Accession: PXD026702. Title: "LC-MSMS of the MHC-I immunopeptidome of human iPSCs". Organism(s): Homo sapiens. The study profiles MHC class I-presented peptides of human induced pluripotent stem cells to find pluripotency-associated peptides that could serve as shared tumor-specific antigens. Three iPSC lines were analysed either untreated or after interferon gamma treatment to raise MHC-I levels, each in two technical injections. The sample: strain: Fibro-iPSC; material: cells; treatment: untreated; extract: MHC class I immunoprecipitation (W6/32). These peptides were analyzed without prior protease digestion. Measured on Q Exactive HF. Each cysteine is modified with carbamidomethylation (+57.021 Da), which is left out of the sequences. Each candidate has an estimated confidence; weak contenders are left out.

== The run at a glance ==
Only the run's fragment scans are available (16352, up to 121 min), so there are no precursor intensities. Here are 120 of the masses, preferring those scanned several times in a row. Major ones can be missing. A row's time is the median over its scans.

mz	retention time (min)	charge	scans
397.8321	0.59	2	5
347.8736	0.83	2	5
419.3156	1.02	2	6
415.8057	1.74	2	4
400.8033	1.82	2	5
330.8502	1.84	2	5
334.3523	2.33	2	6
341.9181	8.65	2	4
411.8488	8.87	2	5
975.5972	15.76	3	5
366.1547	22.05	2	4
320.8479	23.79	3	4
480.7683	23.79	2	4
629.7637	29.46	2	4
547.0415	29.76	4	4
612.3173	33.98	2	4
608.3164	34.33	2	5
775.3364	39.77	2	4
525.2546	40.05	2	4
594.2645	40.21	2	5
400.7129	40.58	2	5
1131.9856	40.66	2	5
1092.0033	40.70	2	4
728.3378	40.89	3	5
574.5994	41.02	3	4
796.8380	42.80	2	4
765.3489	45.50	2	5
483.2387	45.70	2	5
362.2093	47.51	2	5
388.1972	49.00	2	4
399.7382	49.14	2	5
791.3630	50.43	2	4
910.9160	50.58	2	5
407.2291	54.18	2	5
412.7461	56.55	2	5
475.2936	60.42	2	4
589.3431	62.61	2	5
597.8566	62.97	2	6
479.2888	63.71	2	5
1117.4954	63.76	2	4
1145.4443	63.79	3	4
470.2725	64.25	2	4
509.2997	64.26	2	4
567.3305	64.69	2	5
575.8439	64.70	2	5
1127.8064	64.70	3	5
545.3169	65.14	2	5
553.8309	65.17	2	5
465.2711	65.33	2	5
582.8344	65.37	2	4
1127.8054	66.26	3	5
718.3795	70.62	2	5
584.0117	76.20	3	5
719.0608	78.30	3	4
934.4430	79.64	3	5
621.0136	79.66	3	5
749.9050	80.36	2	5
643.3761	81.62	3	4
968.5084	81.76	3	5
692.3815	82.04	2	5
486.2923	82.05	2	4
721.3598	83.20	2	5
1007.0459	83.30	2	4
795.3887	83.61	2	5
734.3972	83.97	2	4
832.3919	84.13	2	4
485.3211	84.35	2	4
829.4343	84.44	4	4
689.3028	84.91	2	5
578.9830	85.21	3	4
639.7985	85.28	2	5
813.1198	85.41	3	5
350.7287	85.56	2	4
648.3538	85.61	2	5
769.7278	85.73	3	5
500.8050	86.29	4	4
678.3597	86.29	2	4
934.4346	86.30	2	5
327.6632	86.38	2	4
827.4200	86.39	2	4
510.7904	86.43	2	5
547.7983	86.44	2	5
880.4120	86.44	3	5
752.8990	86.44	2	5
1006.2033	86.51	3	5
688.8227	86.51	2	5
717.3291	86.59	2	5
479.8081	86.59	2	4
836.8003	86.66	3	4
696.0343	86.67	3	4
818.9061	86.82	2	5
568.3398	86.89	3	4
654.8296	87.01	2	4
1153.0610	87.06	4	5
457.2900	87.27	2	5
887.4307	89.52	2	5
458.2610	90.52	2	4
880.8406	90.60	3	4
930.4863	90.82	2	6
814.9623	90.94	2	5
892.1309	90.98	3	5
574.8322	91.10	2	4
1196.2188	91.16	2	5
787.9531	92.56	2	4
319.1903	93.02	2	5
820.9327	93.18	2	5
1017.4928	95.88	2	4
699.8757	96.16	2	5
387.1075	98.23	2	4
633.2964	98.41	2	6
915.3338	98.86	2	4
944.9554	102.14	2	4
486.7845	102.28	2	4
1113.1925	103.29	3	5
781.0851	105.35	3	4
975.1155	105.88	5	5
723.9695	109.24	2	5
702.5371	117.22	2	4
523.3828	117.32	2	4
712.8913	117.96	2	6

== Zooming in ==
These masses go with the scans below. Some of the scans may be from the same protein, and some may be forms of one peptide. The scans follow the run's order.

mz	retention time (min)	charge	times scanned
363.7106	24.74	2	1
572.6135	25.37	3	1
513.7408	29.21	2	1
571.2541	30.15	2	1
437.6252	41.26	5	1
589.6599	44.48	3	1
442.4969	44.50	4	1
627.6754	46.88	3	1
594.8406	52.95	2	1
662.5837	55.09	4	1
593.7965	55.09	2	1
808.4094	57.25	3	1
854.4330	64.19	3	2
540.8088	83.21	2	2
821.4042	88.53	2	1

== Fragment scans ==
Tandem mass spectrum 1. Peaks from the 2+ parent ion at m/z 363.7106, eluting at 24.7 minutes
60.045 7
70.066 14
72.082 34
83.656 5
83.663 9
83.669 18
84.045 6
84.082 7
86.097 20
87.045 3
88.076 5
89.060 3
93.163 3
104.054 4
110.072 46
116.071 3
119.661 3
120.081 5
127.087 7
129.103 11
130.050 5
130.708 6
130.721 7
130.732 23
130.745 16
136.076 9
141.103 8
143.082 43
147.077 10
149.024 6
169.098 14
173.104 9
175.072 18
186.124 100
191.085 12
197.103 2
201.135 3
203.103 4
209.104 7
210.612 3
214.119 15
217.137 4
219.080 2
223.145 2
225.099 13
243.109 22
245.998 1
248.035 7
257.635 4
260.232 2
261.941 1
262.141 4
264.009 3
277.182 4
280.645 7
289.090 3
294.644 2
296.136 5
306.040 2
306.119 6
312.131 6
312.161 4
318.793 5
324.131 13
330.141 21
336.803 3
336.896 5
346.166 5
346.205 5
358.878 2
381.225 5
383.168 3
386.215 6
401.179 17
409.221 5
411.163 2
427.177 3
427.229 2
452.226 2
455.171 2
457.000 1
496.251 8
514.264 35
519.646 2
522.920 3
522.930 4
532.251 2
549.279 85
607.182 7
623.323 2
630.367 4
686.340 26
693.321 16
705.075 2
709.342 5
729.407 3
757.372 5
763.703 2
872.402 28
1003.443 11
Interpreted peaks: none
ID: no reliable match

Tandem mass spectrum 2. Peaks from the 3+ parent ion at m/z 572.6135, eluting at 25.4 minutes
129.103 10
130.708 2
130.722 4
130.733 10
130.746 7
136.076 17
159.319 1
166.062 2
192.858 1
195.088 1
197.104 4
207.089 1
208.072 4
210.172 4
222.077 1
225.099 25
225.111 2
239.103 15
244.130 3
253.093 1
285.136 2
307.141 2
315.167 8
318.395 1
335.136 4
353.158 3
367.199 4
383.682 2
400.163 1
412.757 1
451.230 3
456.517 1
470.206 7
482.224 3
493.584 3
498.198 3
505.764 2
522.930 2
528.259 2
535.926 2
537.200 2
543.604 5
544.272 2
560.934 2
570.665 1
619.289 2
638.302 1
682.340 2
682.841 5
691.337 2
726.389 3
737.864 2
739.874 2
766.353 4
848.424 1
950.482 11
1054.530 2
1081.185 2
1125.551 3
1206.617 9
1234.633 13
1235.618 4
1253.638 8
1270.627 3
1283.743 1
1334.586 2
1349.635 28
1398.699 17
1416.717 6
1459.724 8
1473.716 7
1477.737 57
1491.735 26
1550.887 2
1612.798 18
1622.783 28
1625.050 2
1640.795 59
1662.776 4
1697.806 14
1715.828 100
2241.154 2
Interpreted peaks:
imm(Y) 136.08
a2 197.10
b2-H2O 207.09
b2 225.10
y2 239.10
int DK 244.13
int HD 253.09
int FH 285.14
b3 353.16
y3 367.20
y6 2+ 383.68
int DFH 400.16
y4 482.22
int FHDK 528.26
y13 3+ 543.60
y5 619.29
y11 2+ 682.34
y12-NH3 2+ 737.86
y6 766.35
b8 950.48
b11 1349.64
b12-H2O 1459.72
y12-H2O 1473.72
b12 1477.74
y12 1491.74
a13 1612.80
b13-H2O 1622.78
b13 1640.80
prec 1715.83
ID: SHQKRTPDFHDKYG
Conf.: 99%
Protein: Cytochrome c oxidase subunit 7B, mitochondrial (COX7B, P24311)

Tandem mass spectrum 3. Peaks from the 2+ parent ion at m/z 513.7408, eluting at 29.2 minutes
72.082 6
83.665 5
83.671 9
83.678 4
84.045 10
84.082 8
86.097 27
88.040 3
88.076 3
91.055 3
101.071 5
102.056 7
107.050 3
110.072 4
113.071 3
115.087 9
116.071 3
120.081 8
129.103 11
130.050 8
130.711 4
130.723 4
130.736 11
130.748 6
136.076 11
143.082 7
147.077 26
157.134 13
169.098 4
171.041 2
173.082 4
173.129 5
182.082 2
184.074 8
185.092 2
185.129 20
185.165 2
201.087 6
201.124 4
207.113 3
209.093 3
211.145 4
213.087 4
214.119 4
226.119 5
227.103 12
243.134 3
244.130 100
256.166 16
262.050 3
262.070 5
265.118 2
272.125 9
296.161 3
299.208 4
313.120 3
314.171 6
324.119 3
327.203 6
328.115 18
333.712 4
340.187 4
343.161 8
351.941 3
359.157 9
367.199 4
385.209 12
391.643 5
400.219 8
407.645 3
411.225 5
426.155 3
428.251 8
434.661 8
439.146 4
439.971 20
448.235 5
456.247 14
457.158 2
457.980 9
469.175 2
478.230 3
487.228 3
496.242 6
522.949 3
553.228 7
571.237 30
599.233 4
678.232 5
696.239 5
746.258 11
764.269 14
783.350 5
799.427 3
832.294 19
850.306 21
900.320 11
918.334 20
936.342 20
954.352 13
Interpreted peaks:
imm(E-H2O) 84.05
imm(L/I) 86.10
imm(D) 88.04
imm(Q) 101.07
imm(E) 102.06
y1-NH3 130.05
y1 147.08
a2 157.13
b2 185.13
int AAA 214.12
y2-H2O 226.12
y2-NH3 227.10
y2 244.13
b3 256.17
int AAE 272.13
a4 299.21
b4 327.20
int PDD 328.12
int AAAE 343.16
y3 359.16
a5 428.25
b5 456.25
y4-NH3 457.16
y5-H2O 553.23
y5 571.24
b8 783.35
ID: LAAAEPDDPQ
Conf.: 99%
Protein: Ubiquitin-conjugating enzyme E2 K (UBE2K, P61086)

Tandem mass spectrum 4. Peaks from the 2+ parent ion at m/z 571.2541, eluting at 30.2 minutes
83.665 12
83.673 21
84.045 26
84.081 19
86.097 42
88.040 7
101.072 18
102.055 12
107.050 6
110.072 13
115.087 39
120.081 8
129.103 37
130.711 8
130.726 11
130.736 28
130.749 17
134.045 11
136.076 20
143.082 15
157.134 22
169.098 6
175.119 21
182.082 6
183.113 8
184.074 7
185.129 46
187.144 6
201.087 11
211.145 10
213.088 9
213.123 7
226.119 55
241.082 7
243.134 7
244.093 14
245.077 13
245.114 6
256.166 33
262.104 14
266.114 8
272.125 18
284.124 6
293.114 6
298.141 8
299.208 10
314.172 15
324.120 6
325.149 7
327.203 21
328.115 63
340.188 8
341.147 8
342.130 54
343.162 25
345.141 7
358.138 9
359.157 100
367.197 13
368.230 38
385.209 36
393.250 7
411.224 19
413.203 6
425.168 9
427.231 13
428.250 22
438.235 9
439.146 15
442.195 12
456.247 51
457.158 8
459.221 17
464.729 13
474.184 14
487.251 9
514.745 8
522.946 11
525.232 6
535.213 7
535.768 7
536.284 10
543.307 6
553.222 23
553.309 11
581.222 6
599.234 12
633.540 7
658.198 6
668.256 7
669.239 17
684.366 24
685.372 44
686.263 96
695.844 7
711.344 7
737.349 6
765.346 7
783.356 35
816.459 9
Against scan 3, this peptide measures about 115.03 Da heavier. Shared peaks include scan 3's b2, b3, b4, b5 and b8. Moved by the same mass: that scan's y1 to 262.10 (y2 here), y2 to 359.16 (y3 here), y3 to 474.18 (y4 here), y5 to 686.26 (y6 here).
Interpreted peaks:
imm(E-H2O) 84.05
imm(L/I) 86.10
imm(D) 88.04
imm(Q) 101.07
imm(E) 102.06
y1 134.05
a2 157.13
b2 185.13
y2-H2O 244.09
y2-NH3 245.08
b3 256.17
y2 262.10
int AAE 272.13
int AEP 298.14
a4 299.21
b4 327.20
int PDD 328.12
y3-H2O 341.15
y3-NH3 342.13
int AAAE 343.16
y3 359.16
int PDDP 425.17
a5 428.25
b5-H2O 438.24
b5 456.25
y4-NH3 457.16
y4 474.18
y6-H2O 668.26
y6-NH3 669.24
y6 686.26
b8-H2O 765.35
b8 783.36
ID: LAAAEPDDPQD
Conf.: 99%
Protein: Ubiquitin-conjugating enzyme E2 K (UBE2K, P61086)

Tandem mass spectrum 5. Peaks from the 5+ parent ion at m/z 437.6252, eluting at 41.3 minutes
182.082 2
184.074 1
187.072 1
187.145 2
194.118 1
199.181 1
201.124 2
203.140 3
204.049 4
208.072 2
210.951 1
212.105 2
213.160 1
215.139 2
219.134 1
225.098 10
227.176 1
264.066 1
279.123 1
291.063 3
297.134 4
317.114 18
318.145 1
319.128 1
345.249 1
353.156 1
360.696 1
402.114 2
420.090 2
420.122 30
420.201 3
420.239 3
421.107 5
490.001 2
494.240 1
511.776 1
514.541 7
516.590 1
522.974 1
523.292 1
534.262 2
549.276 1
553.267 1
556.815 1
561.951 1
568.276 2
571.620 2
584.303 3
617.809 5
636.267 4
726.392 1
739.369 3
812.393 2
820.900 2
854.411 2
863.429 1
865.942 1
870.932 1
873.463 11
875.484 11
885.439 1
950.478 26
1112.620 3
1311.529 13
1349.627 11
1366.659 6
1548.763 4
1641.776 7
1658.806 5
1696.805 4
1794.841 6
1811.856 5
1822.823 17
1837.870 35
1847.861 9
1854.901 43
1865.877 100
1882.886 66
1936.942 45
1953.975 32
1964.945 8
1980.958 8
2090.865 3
Relative to scan 2, this peptide measures about 468.27 Da heavier. The peaks in common include scan 2's b2, b3, b8 and b11.
Interpreted peaks:
y2 203.14
b2 225.10
b3 353.16
b6-H2O 2+ 360.70
y14 3+ 516.59
b9 2+ 549.28
b10 2+ 617.81
b12 2+ 739.37
b13-NH3 2+ 812.39
b13 2+ 820.90
b8 950.48
b11 1349.63
b15-NH3 1794.84
b15 1811.86
a16 1854.90
b16-NH3 1865.88
b16 1882.89
b17-NH3 1964.95
ID: SHQKRTPDFHDKYGNAVLA
Conf.: 99%
Protein: Cytochrome c oxidase subunit 7B, mitochondrial (COX7B, P24311)

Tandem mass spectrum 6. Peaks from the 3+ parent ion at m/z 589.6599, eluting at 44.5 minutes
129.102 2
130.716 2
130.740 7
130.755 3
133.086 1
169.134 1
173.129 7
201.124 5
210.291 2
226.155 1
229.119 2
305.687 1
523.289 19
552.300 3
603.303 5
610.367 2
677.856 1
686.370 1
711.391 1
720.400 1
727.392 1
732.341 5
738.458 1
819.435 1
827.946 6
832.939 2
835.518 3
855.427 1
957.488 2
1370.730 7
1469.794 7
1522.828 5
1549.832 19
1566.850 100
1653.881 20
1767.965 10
Interpreted peaks:
a2 173.13
b2 201.12
int PK 226.16
b6 2+ 305.69
y4 603.30
b6 610.37
y5 732.34
y7 957.49
y11 1370.73
y12 1469.79
y13-NH3 1549.83
y13 1566.85
y14 1653.88
ID: LSPVGRVTPKEWRNQ
Conf.: 99%
Protein: Cytochrome c oxidase subunit 7B, mitochondrial (COX7B, P24311)

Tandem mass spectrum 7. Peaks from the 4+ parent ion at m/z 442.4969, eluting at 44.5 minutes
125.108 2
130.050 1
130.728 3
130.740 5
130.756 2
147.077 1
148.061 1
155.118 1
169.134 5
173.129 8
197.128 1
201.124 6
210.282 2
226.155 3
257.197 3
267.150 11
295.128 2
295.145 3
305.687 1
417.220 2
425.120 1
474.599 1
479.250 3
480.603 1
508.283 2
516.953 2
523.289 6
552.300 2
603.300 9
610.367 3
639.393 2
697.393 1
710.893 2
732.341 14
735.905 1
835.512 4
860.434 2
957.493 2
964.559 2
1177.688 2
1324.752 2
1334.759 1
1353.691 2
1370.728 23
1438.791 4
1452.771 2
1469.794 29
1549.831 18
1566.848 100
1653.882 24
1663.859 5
The same neutral mass as scan 6, at another charge and at about the same time. Recurring here: that scan's b6 2+, y4, y5, y7, y11, y12, y13 and y14.
Interpreted peaks:
y1-NH3 130.05
y1 147.08
int PV-CO 169.13
a2 173.13
int PV 197.13
b2 201.12
int PK 226.16
b6 2+ 305.69
y3 417.22
y7 2+ 479.25
y4 603.30
b6 610.37
y5 732.34
y6 860.43
y7 957.49
y11-NH3 1353.69
y11 1370.73
y12-NH3 1452.77
y12 1469.79
y13-NH3 1549.83
y13 1566.85
y14 1653.88
ID: LSPVGRVTPKEWRNQ
Conf.: 99%
Protein: Cytochrome c oxidase subunit 7B, mitochondrial (COX7B, P24311)

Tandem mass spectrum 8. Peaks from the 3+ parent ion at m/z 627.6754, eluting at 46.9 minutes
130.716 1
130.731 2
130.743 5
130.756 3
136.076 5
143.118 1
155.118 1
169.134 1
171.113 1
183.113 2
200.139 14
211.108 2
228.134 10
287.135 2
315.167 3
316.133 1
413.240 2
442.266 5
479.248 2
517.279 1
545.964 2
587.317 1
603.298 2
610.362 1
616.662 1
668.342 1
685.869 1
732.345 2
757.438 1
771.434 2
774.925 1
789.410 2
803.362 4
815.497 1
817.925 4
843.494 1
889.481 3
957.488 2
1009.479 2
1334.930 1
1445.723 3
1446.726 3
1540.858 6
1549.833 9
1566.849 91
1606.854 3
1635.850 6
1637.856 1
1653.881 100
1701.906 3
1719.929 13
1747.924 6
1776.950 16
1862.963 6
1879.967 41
Compared with scan 7, this peptide measures about 114.05 Da heavier. Shared peaks include that scan's y4, y5, y7, y7 2+, y13 and y14. Shifted by that mass: that scan's b2 to 315.17 (b3 here).
Interpreted peaks:
a2 200.14
b2-NH3 211.11
b2 228.13
b3 315.17
y7 2+ 479.25
y4 603.30
y11 2+ 685.87
y5 732.35
y13-H2O 2+ 774.93
y7 957.49
y13-NH3 1549.83
y13 1566.85
y14 1653.88
ID: NLSPVGRVTPKEWRNQ
Conf.: 90%
Protein: Cytochrome c oxidase subunit 7B, mitochondrial (COX7B, P24311)

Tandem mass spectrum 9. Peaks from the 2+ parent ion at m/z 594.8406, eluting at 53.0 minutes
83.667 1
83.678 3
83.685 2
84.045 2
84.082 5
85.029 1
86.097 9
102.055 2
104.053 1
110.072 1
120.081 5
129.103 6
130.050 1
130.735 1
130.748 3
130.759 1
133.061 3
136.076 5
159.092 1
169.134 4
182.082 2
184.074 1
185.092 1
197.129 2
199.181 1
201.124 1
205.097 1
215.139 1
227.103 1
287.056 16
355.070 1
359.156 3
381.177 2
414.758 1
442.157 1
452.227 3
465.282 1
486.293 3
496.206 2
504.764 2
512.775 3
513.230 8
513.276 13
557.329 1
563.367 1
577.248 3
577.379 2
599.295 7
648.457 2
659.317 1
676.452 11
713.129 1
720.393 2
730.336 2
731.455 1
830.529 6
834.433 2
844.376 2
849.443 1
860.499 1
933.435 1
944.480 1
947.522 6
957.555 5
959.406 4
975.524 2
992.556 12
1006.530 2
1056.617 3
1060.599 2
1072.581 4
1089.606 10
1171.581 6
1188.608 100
Interpreted peaks:
imm(E-H2O) 84.05
imm(L/I) 86.10
imm(E) 102.06
y1 133.06
a2 169.13
b2 197.13
y3 359.16
int PGPE 381.18
y5-NH3 496.21
y5 513.23
b5 563.37
int PPRLL 577.38
a6 648.46
b6 676.45
b8 830.53
y9-NH3 975.52
y9 992.56
b10 1056.62
y10-NH3 1072.58
y10 1089.61
ID: VPPRLLPGPEN
Conf.: 99%
Protein: Proline-, glutamic acid- and leucine-rich protein 1 (PELP1, Q8IZL8)

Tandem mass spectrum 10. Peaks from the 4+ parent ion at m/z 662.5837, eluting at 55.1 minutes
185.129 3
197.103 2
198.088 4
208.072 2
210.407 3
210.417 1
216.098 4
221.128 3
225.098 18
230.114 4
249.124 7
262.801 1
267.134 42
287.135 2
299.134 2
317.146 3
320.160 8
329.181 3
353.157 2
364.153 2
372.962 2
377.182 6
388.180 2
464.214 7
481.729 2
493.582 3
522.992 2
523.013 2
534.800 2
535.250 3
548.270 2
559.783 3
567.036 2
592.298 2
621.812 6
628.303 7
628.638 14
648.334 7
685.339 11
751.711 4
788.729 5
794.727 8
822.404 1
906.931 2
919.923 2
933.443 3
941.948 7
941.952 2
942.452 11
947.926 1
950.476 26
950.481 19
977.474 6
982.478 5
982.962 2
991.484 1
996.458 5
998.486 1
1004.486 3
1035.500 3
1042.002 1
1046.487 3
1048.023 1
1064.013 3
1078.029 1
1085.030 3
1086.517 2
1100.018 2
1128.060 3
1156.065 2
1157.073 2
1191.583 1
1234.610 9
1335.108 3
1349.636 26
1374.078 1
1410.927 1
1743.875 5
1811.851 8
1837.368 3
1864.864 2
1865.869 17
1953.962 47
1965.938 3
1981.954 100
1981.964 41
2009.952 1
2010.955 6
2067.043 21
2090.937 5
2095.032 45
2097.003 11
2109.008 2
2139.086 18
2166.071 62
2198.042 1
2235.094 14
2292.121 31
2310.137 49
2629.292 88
Against scan 5, this peptide measures about 463.22 Da heavier. Recurring here: scan 5's b2, b3, b8, b11 and b15.
Interpreted peaks:
int LA 185.13
a2 197.10
int ASG-H2O 198.09
int ASG 216.10
b2 225.10
int GAT 230.11
y2-H2O 249.12
y2 267.13
int ASGA 287.14
int SGAT 317.15
y3-H2O 320.16
int LASG 329.18
b3 353.16
y4-H2O 377.18
y5-H2O 464.21
y6-H2O 535.25
b16 3+ 628.30
b16 3+ isotope 628.64
y7-H2O 648.33
b20 3+ 751.71
y17 2+ 906.93
b16 2+ 941.95
b8 950.48
b17-H2O 2+ 982.48
b17 2+ 991.48
b18 2+ 1048.02
b10 1234.61
b11 1349.64
b15 1811.85
b16-NH3 1865.87
a17 1953.96
b17 1981.96
y19 2010.96
a18 2067.04
b18 2095.03
b19 2166.07
b20-H2O 2235.09
b21-H2O 2292.12
b21 2310.14
ID: SHQKRTPDFHDKYGNAVLASGATF
Conf.: 99%
Protein: Cytochrome c oxidase subunit 7B, mitochondrial (COX7B, P24311)

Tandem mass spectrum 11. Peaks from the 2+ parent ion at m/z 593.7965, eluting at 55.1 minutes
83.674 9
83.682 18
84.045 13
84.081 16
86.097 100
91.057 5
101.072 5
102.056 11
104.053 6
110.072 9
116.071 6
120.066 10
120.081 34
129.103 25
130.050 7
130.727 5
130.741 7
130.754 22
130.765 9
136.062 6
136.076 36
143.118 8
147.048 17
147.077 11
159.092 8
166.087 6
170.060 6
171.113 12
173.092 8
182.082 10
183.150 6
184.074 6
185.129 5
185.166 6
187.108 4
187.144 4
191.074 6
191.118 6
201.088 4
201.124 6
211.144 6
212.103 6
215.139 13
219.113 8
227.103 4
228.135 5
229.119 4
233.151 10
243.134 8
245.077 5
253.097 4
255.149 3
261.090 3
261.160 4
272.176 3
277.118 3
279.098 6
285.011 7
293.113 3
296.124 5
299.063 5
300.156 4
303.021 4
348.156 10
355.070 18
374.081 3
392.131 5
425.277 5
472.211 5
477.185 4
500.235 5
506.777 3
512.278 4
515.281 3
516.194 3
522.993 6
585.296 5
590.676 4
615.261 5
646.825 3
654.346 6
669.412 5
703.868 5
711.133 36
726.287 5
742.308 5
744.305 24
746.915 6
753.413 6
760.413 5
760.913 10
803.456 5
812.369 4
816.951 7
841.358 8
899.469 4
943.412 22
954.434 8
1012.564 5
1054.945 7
Interpreted peaks:
imm(E-H2O) 84.05
imm(L/I) 86.10
y1-H2O 102.06
y1 120.07
a2 143.12
b2 171.11
y2-H2O 215.14
y2 233.15
b3 300.16
y4-H2O 425.28
b5 500.24
b6 615.26
b7 744.31
b8 841.36
b9 954.43
ID: VAEAEDEPLLT
Conf.: 99%
Protein: Low-density lipoprotein receptor-related protein 10 (LRP10, Q7Z4F1)

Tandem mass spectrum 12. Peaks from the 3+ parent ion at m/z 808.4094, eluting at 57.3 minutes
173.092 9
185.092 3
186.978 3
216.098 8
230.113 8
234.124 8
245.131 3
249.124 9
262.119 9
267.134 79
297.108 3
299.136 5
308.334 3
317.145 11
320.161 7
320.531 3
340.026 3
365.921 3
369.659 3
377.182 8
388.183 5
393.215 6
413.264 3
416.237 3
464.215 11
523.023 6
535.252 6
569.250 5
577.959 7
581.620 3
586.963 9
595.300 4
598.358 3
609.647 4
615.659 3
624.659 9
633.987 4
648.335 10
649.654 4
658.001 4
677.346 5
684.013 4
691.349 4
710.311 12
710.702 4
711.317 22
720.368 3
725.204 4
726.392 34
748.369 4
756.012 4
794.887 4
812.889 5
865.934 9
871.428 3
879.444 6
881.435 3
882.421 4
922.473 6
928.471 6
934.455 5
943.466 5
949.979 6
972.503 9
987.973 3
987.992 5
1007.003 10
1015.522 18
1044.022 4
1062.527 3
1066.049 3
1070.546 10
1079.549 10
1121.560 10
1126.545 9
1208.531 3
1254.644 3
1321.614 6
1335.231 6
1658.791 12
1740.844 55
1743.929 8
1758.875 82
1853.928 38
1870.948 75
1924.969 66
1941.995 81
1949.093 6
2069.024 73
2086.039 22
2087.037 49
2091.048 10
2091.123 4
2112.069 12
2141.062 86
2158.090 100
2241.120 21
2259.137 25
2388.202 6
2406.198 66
Against scan 10, the neutral mass is about 224.10 Da lighter. The peaks in common include scan 10's y2. Moved by the same mass, divided by the ion's charge: that scan's b8 to 726.39 (b6 here), b17 2+ to 879.44 (b15 2+ here), b18 to 1870.95 (b16 here), b19 to 1942.00 (b17 here), b21 to 2086.04 (b19 here).
Interpreted peaks:
int AT 173.09
int ASG 216.10
int GAT 230.11
y2-H2O 249.12
y2 267.13
int SGAT 317.15
y3-H2O 320.16
y4-H2O 377.18
b3 413.26
y5-H2O 464.22
y6-H2O 535.25
y7-H2O 648.34
b6 726.39
b15 2+ 879.44
b20-NH3 2+ 1070.55
b14 1658.79
b15-NH3 1740.84
b16-NH3 1853.93
b16 1870.95
b17-NH3 1924.97
b17 1942.00
b19-NH3 2069.02
b19 2086.04
b19 isotope 2087.04
b21-NH3 2241.12
ID: QKRTPDFHDKYGNAVLASGATF
Conf.: 90%
Protein: Cytochrome c oxidase subunit 7B, mitochondrial (COX7B, P24311)

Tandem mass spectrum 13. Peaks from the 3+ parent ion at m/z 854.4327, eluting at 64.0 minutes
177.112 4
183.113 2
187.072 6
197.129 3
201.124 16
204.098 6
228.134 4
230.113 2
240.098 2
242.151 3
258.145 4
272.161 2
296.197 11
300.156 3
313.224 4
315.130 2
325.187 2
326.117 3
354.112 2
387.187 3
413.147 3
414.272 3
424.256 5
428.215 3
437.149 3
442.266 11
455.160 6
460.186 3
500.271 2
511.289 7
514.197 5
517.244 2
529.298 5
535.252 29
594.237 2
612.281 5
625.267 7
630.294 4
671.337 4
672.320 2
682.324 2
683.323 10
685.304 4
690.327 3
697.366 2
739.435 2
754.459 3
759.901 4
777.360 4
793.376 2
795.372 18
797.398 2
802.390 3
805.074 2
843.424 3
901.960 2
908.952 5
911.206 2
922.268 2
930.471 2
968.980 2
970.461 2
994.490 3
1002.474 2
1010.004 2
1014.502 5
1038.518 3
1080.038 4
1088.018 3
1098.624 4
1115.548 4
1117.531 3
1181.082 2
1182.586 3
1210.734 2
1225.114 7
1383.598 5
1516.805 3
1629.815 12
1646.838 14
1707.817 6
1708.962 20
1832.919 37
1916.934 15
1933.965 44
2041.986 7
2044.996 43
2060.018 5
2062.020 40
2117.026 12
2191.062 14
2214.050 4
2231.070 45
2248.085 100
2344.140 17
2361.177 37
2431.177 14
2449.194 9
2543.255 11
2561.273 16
Interpreted peaks:
b2-H2O 183.11
y2-NH3 187.07
b2 201.12
y2 204.10
int QT 230.11
int AVA 242.15
int SLG 258.15
b3-H2O 296.20
int LGE 300.16
int GEQ 315.13
int SLGE 387.19
int LGEQ 428.22
b5 500.27
y21-H2O 2+ 1115.55
y22 2+ 1181.08
y16-NH3 1629.82
y16 1646.84
y17 1832.92
y18-NH3 1916.93
y18 1933.97
y19-NH3 2045.00
b19 2060.02
y19 2062.02
y20 2191.06
y21-NH3 2231.07
y21 2248.09
y22-NH3 2344.14
y22 2361.18
y23-NH3 2431.18
prec 2561.27
ID: LSLGEQTWESEGSSIKKAQQAVAN
Conf.: 90%
Protein: Double-stranded RNA-binding protein Staufen homolog 2 (STAU2, Q9NUL3)

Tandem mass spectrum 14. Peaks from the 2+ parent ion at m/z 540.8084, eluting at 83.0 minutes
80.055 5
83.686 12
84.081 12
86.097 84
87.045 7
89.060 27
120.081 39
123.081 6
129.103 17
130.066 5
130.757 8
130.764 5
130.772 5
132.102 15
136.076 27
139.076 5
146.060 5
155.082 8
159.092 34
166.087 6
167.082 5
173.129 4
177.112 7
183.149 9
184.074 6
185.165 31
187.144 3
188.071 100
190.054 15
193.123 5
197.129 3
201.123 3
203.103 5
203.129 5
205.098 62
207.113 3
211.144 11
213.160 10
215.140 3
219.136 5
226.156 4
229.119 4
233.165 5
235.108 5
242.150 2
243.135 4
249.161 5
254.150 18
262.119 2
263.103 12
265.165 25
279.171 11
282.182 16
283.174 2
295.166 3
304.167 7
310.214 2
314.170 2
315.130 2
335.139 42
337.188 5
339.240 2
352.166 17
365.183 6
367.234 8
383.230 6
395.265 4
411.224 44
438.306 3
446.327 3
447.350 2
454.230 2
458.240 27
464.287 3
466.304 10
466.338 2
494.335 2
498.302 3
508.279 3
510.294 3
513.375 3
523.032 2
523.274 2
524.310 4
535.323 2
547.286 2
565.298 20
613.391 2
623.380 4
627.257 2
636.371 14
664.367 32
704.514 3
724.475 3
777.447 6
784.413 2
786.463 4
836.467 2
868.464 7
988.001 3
Interpreted peaks:
imm(L/I) 86.10
imm(W) 159.09
a2 185.17
y1 205.10
b2 213.16
int PGV 254.15
int PLA 282.18
y2 304.17
b3 310.21
int LAE 314.17
int PLAE 411.22
y4 458.24
a5 466.34
b5 494.34
int PLAEP 508.28
int PLAEPG 565.30
b6 623.38
b8 777.45
y8 868.46
ID: LVPLAEPGVW
Conf.: 99%
Protein: Low-density lipoprotein receptor-related protein 10 (LRP10, Q7Z4F1)

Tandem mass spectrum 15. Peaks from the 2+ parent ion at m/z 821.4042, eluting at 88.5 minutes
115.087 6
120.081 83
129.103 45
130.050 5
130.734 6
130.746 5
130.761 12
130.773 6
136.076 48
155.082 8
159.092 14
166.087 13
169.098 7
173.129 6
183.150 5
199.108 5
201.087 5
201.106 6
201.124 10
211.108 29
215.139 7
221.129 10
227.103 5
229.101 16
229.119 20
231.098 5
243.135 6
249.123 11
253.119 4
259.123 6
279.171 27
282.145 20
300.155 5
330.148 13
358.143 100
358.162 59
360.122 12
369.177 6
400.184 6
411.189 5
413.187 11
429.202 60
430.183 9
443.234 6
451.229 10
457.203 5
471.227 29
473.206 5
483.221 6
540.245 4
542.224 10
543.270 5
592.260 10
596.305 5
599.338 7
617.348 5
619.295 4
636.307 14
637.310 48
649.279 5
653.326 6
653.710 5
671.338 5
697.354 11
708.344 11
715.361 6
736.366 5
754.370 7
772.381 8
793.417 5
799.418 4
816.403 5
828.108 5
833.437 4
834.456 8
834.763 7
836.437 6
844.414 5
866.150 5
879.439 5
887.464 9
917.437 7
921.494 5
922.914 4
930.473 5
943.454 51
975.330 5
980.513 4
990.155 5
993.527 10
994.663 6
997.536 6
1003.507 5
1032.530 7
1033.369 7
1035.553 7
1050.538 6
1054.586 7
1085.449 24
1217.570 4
Interpreted peaks:
imm(F) 120.08
b1 130.05
imm(Y) 136.08
a2 201.12
b2-H2O 211.11
b2 229.12
y2 279.17
int VEA-H2O 282.15
int VEA 300.16
b3 358.16
int PSSQ 400.18
b4-H2O 411.19
b4 429.20
b5 592.26
b6 649.28
y8-NH3 879.44
y9 993.53
y10-H2O 1032.53
y10 1050.54
ID: (+42.01)-SVEAYGPSSQTLTFL
Conf.: 99%
Protein: Regulator of nonsense transcripts 1 (UPF1, Q92900)

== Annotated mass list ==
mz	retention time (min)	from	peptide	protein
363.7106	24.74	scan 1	unlabelled	-
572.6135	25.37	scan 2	SHQKRTPDFHDKYG	COX7B
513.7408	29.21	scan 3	LAAAEPDDPQ	UBE2K
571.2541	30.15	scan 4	LAAAEPDDPQD	UBE2K
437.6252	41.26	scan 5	SHQKRTPDFHDKYGNAVLA	COX7B
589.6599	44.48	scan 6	LSPVGRVTPKEWRNQ	COX7B
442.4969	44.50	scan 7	LSPVGRVTPKEWRNQ	COX7B
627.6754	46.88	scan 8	NLSPVGRVTPKEWRNQ	COX7B
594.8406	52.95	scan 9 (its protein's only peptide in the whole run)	VPPRLLPGPEN	PELP1 (rests on one peptide)
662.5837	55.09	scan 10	SHQKRTPDFHDKYGNAVLASGATF	COX7B
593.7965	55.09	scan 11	VAEAEDEPLLT	LRP10
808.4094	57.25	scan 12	QKRTPDFHDKYGNAVLASGATF	COX7B
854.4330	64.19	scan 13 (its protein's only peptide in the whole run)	LSLGEQTWESEGSSIKKAQQAVAN	STAU2 (rests on one peptide)
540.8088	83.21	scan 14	LVPLAEPGVW	LRP10
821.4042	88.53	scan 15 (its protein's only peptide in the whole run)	(+42.01)-SVEAYGPSSQTLTFL	UPF1 (rests on one peptide)

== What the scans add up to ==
- Scans 2, 5, 6, 7, 8, 10 and 12: 6 peptides of Cytochrome c oxidase subunit 7B, mitochondrial (COX7B, P24311). These scans cover residues 25-48 and 65-80 of its 80 residues.
- Scans 3 and 4: 2 peptides of Ubiquitin-conjugating enzyme E2 K (UBE2K, P61086). These scans cover residues 117-127 of its 200 residues.
- Scans 11 and 14: 2 peptides of Low-density lipoprotein receptor-related protein 10 (LRP10, Q7Z4F1). These scans cover residues 693-713 of its 713 residues.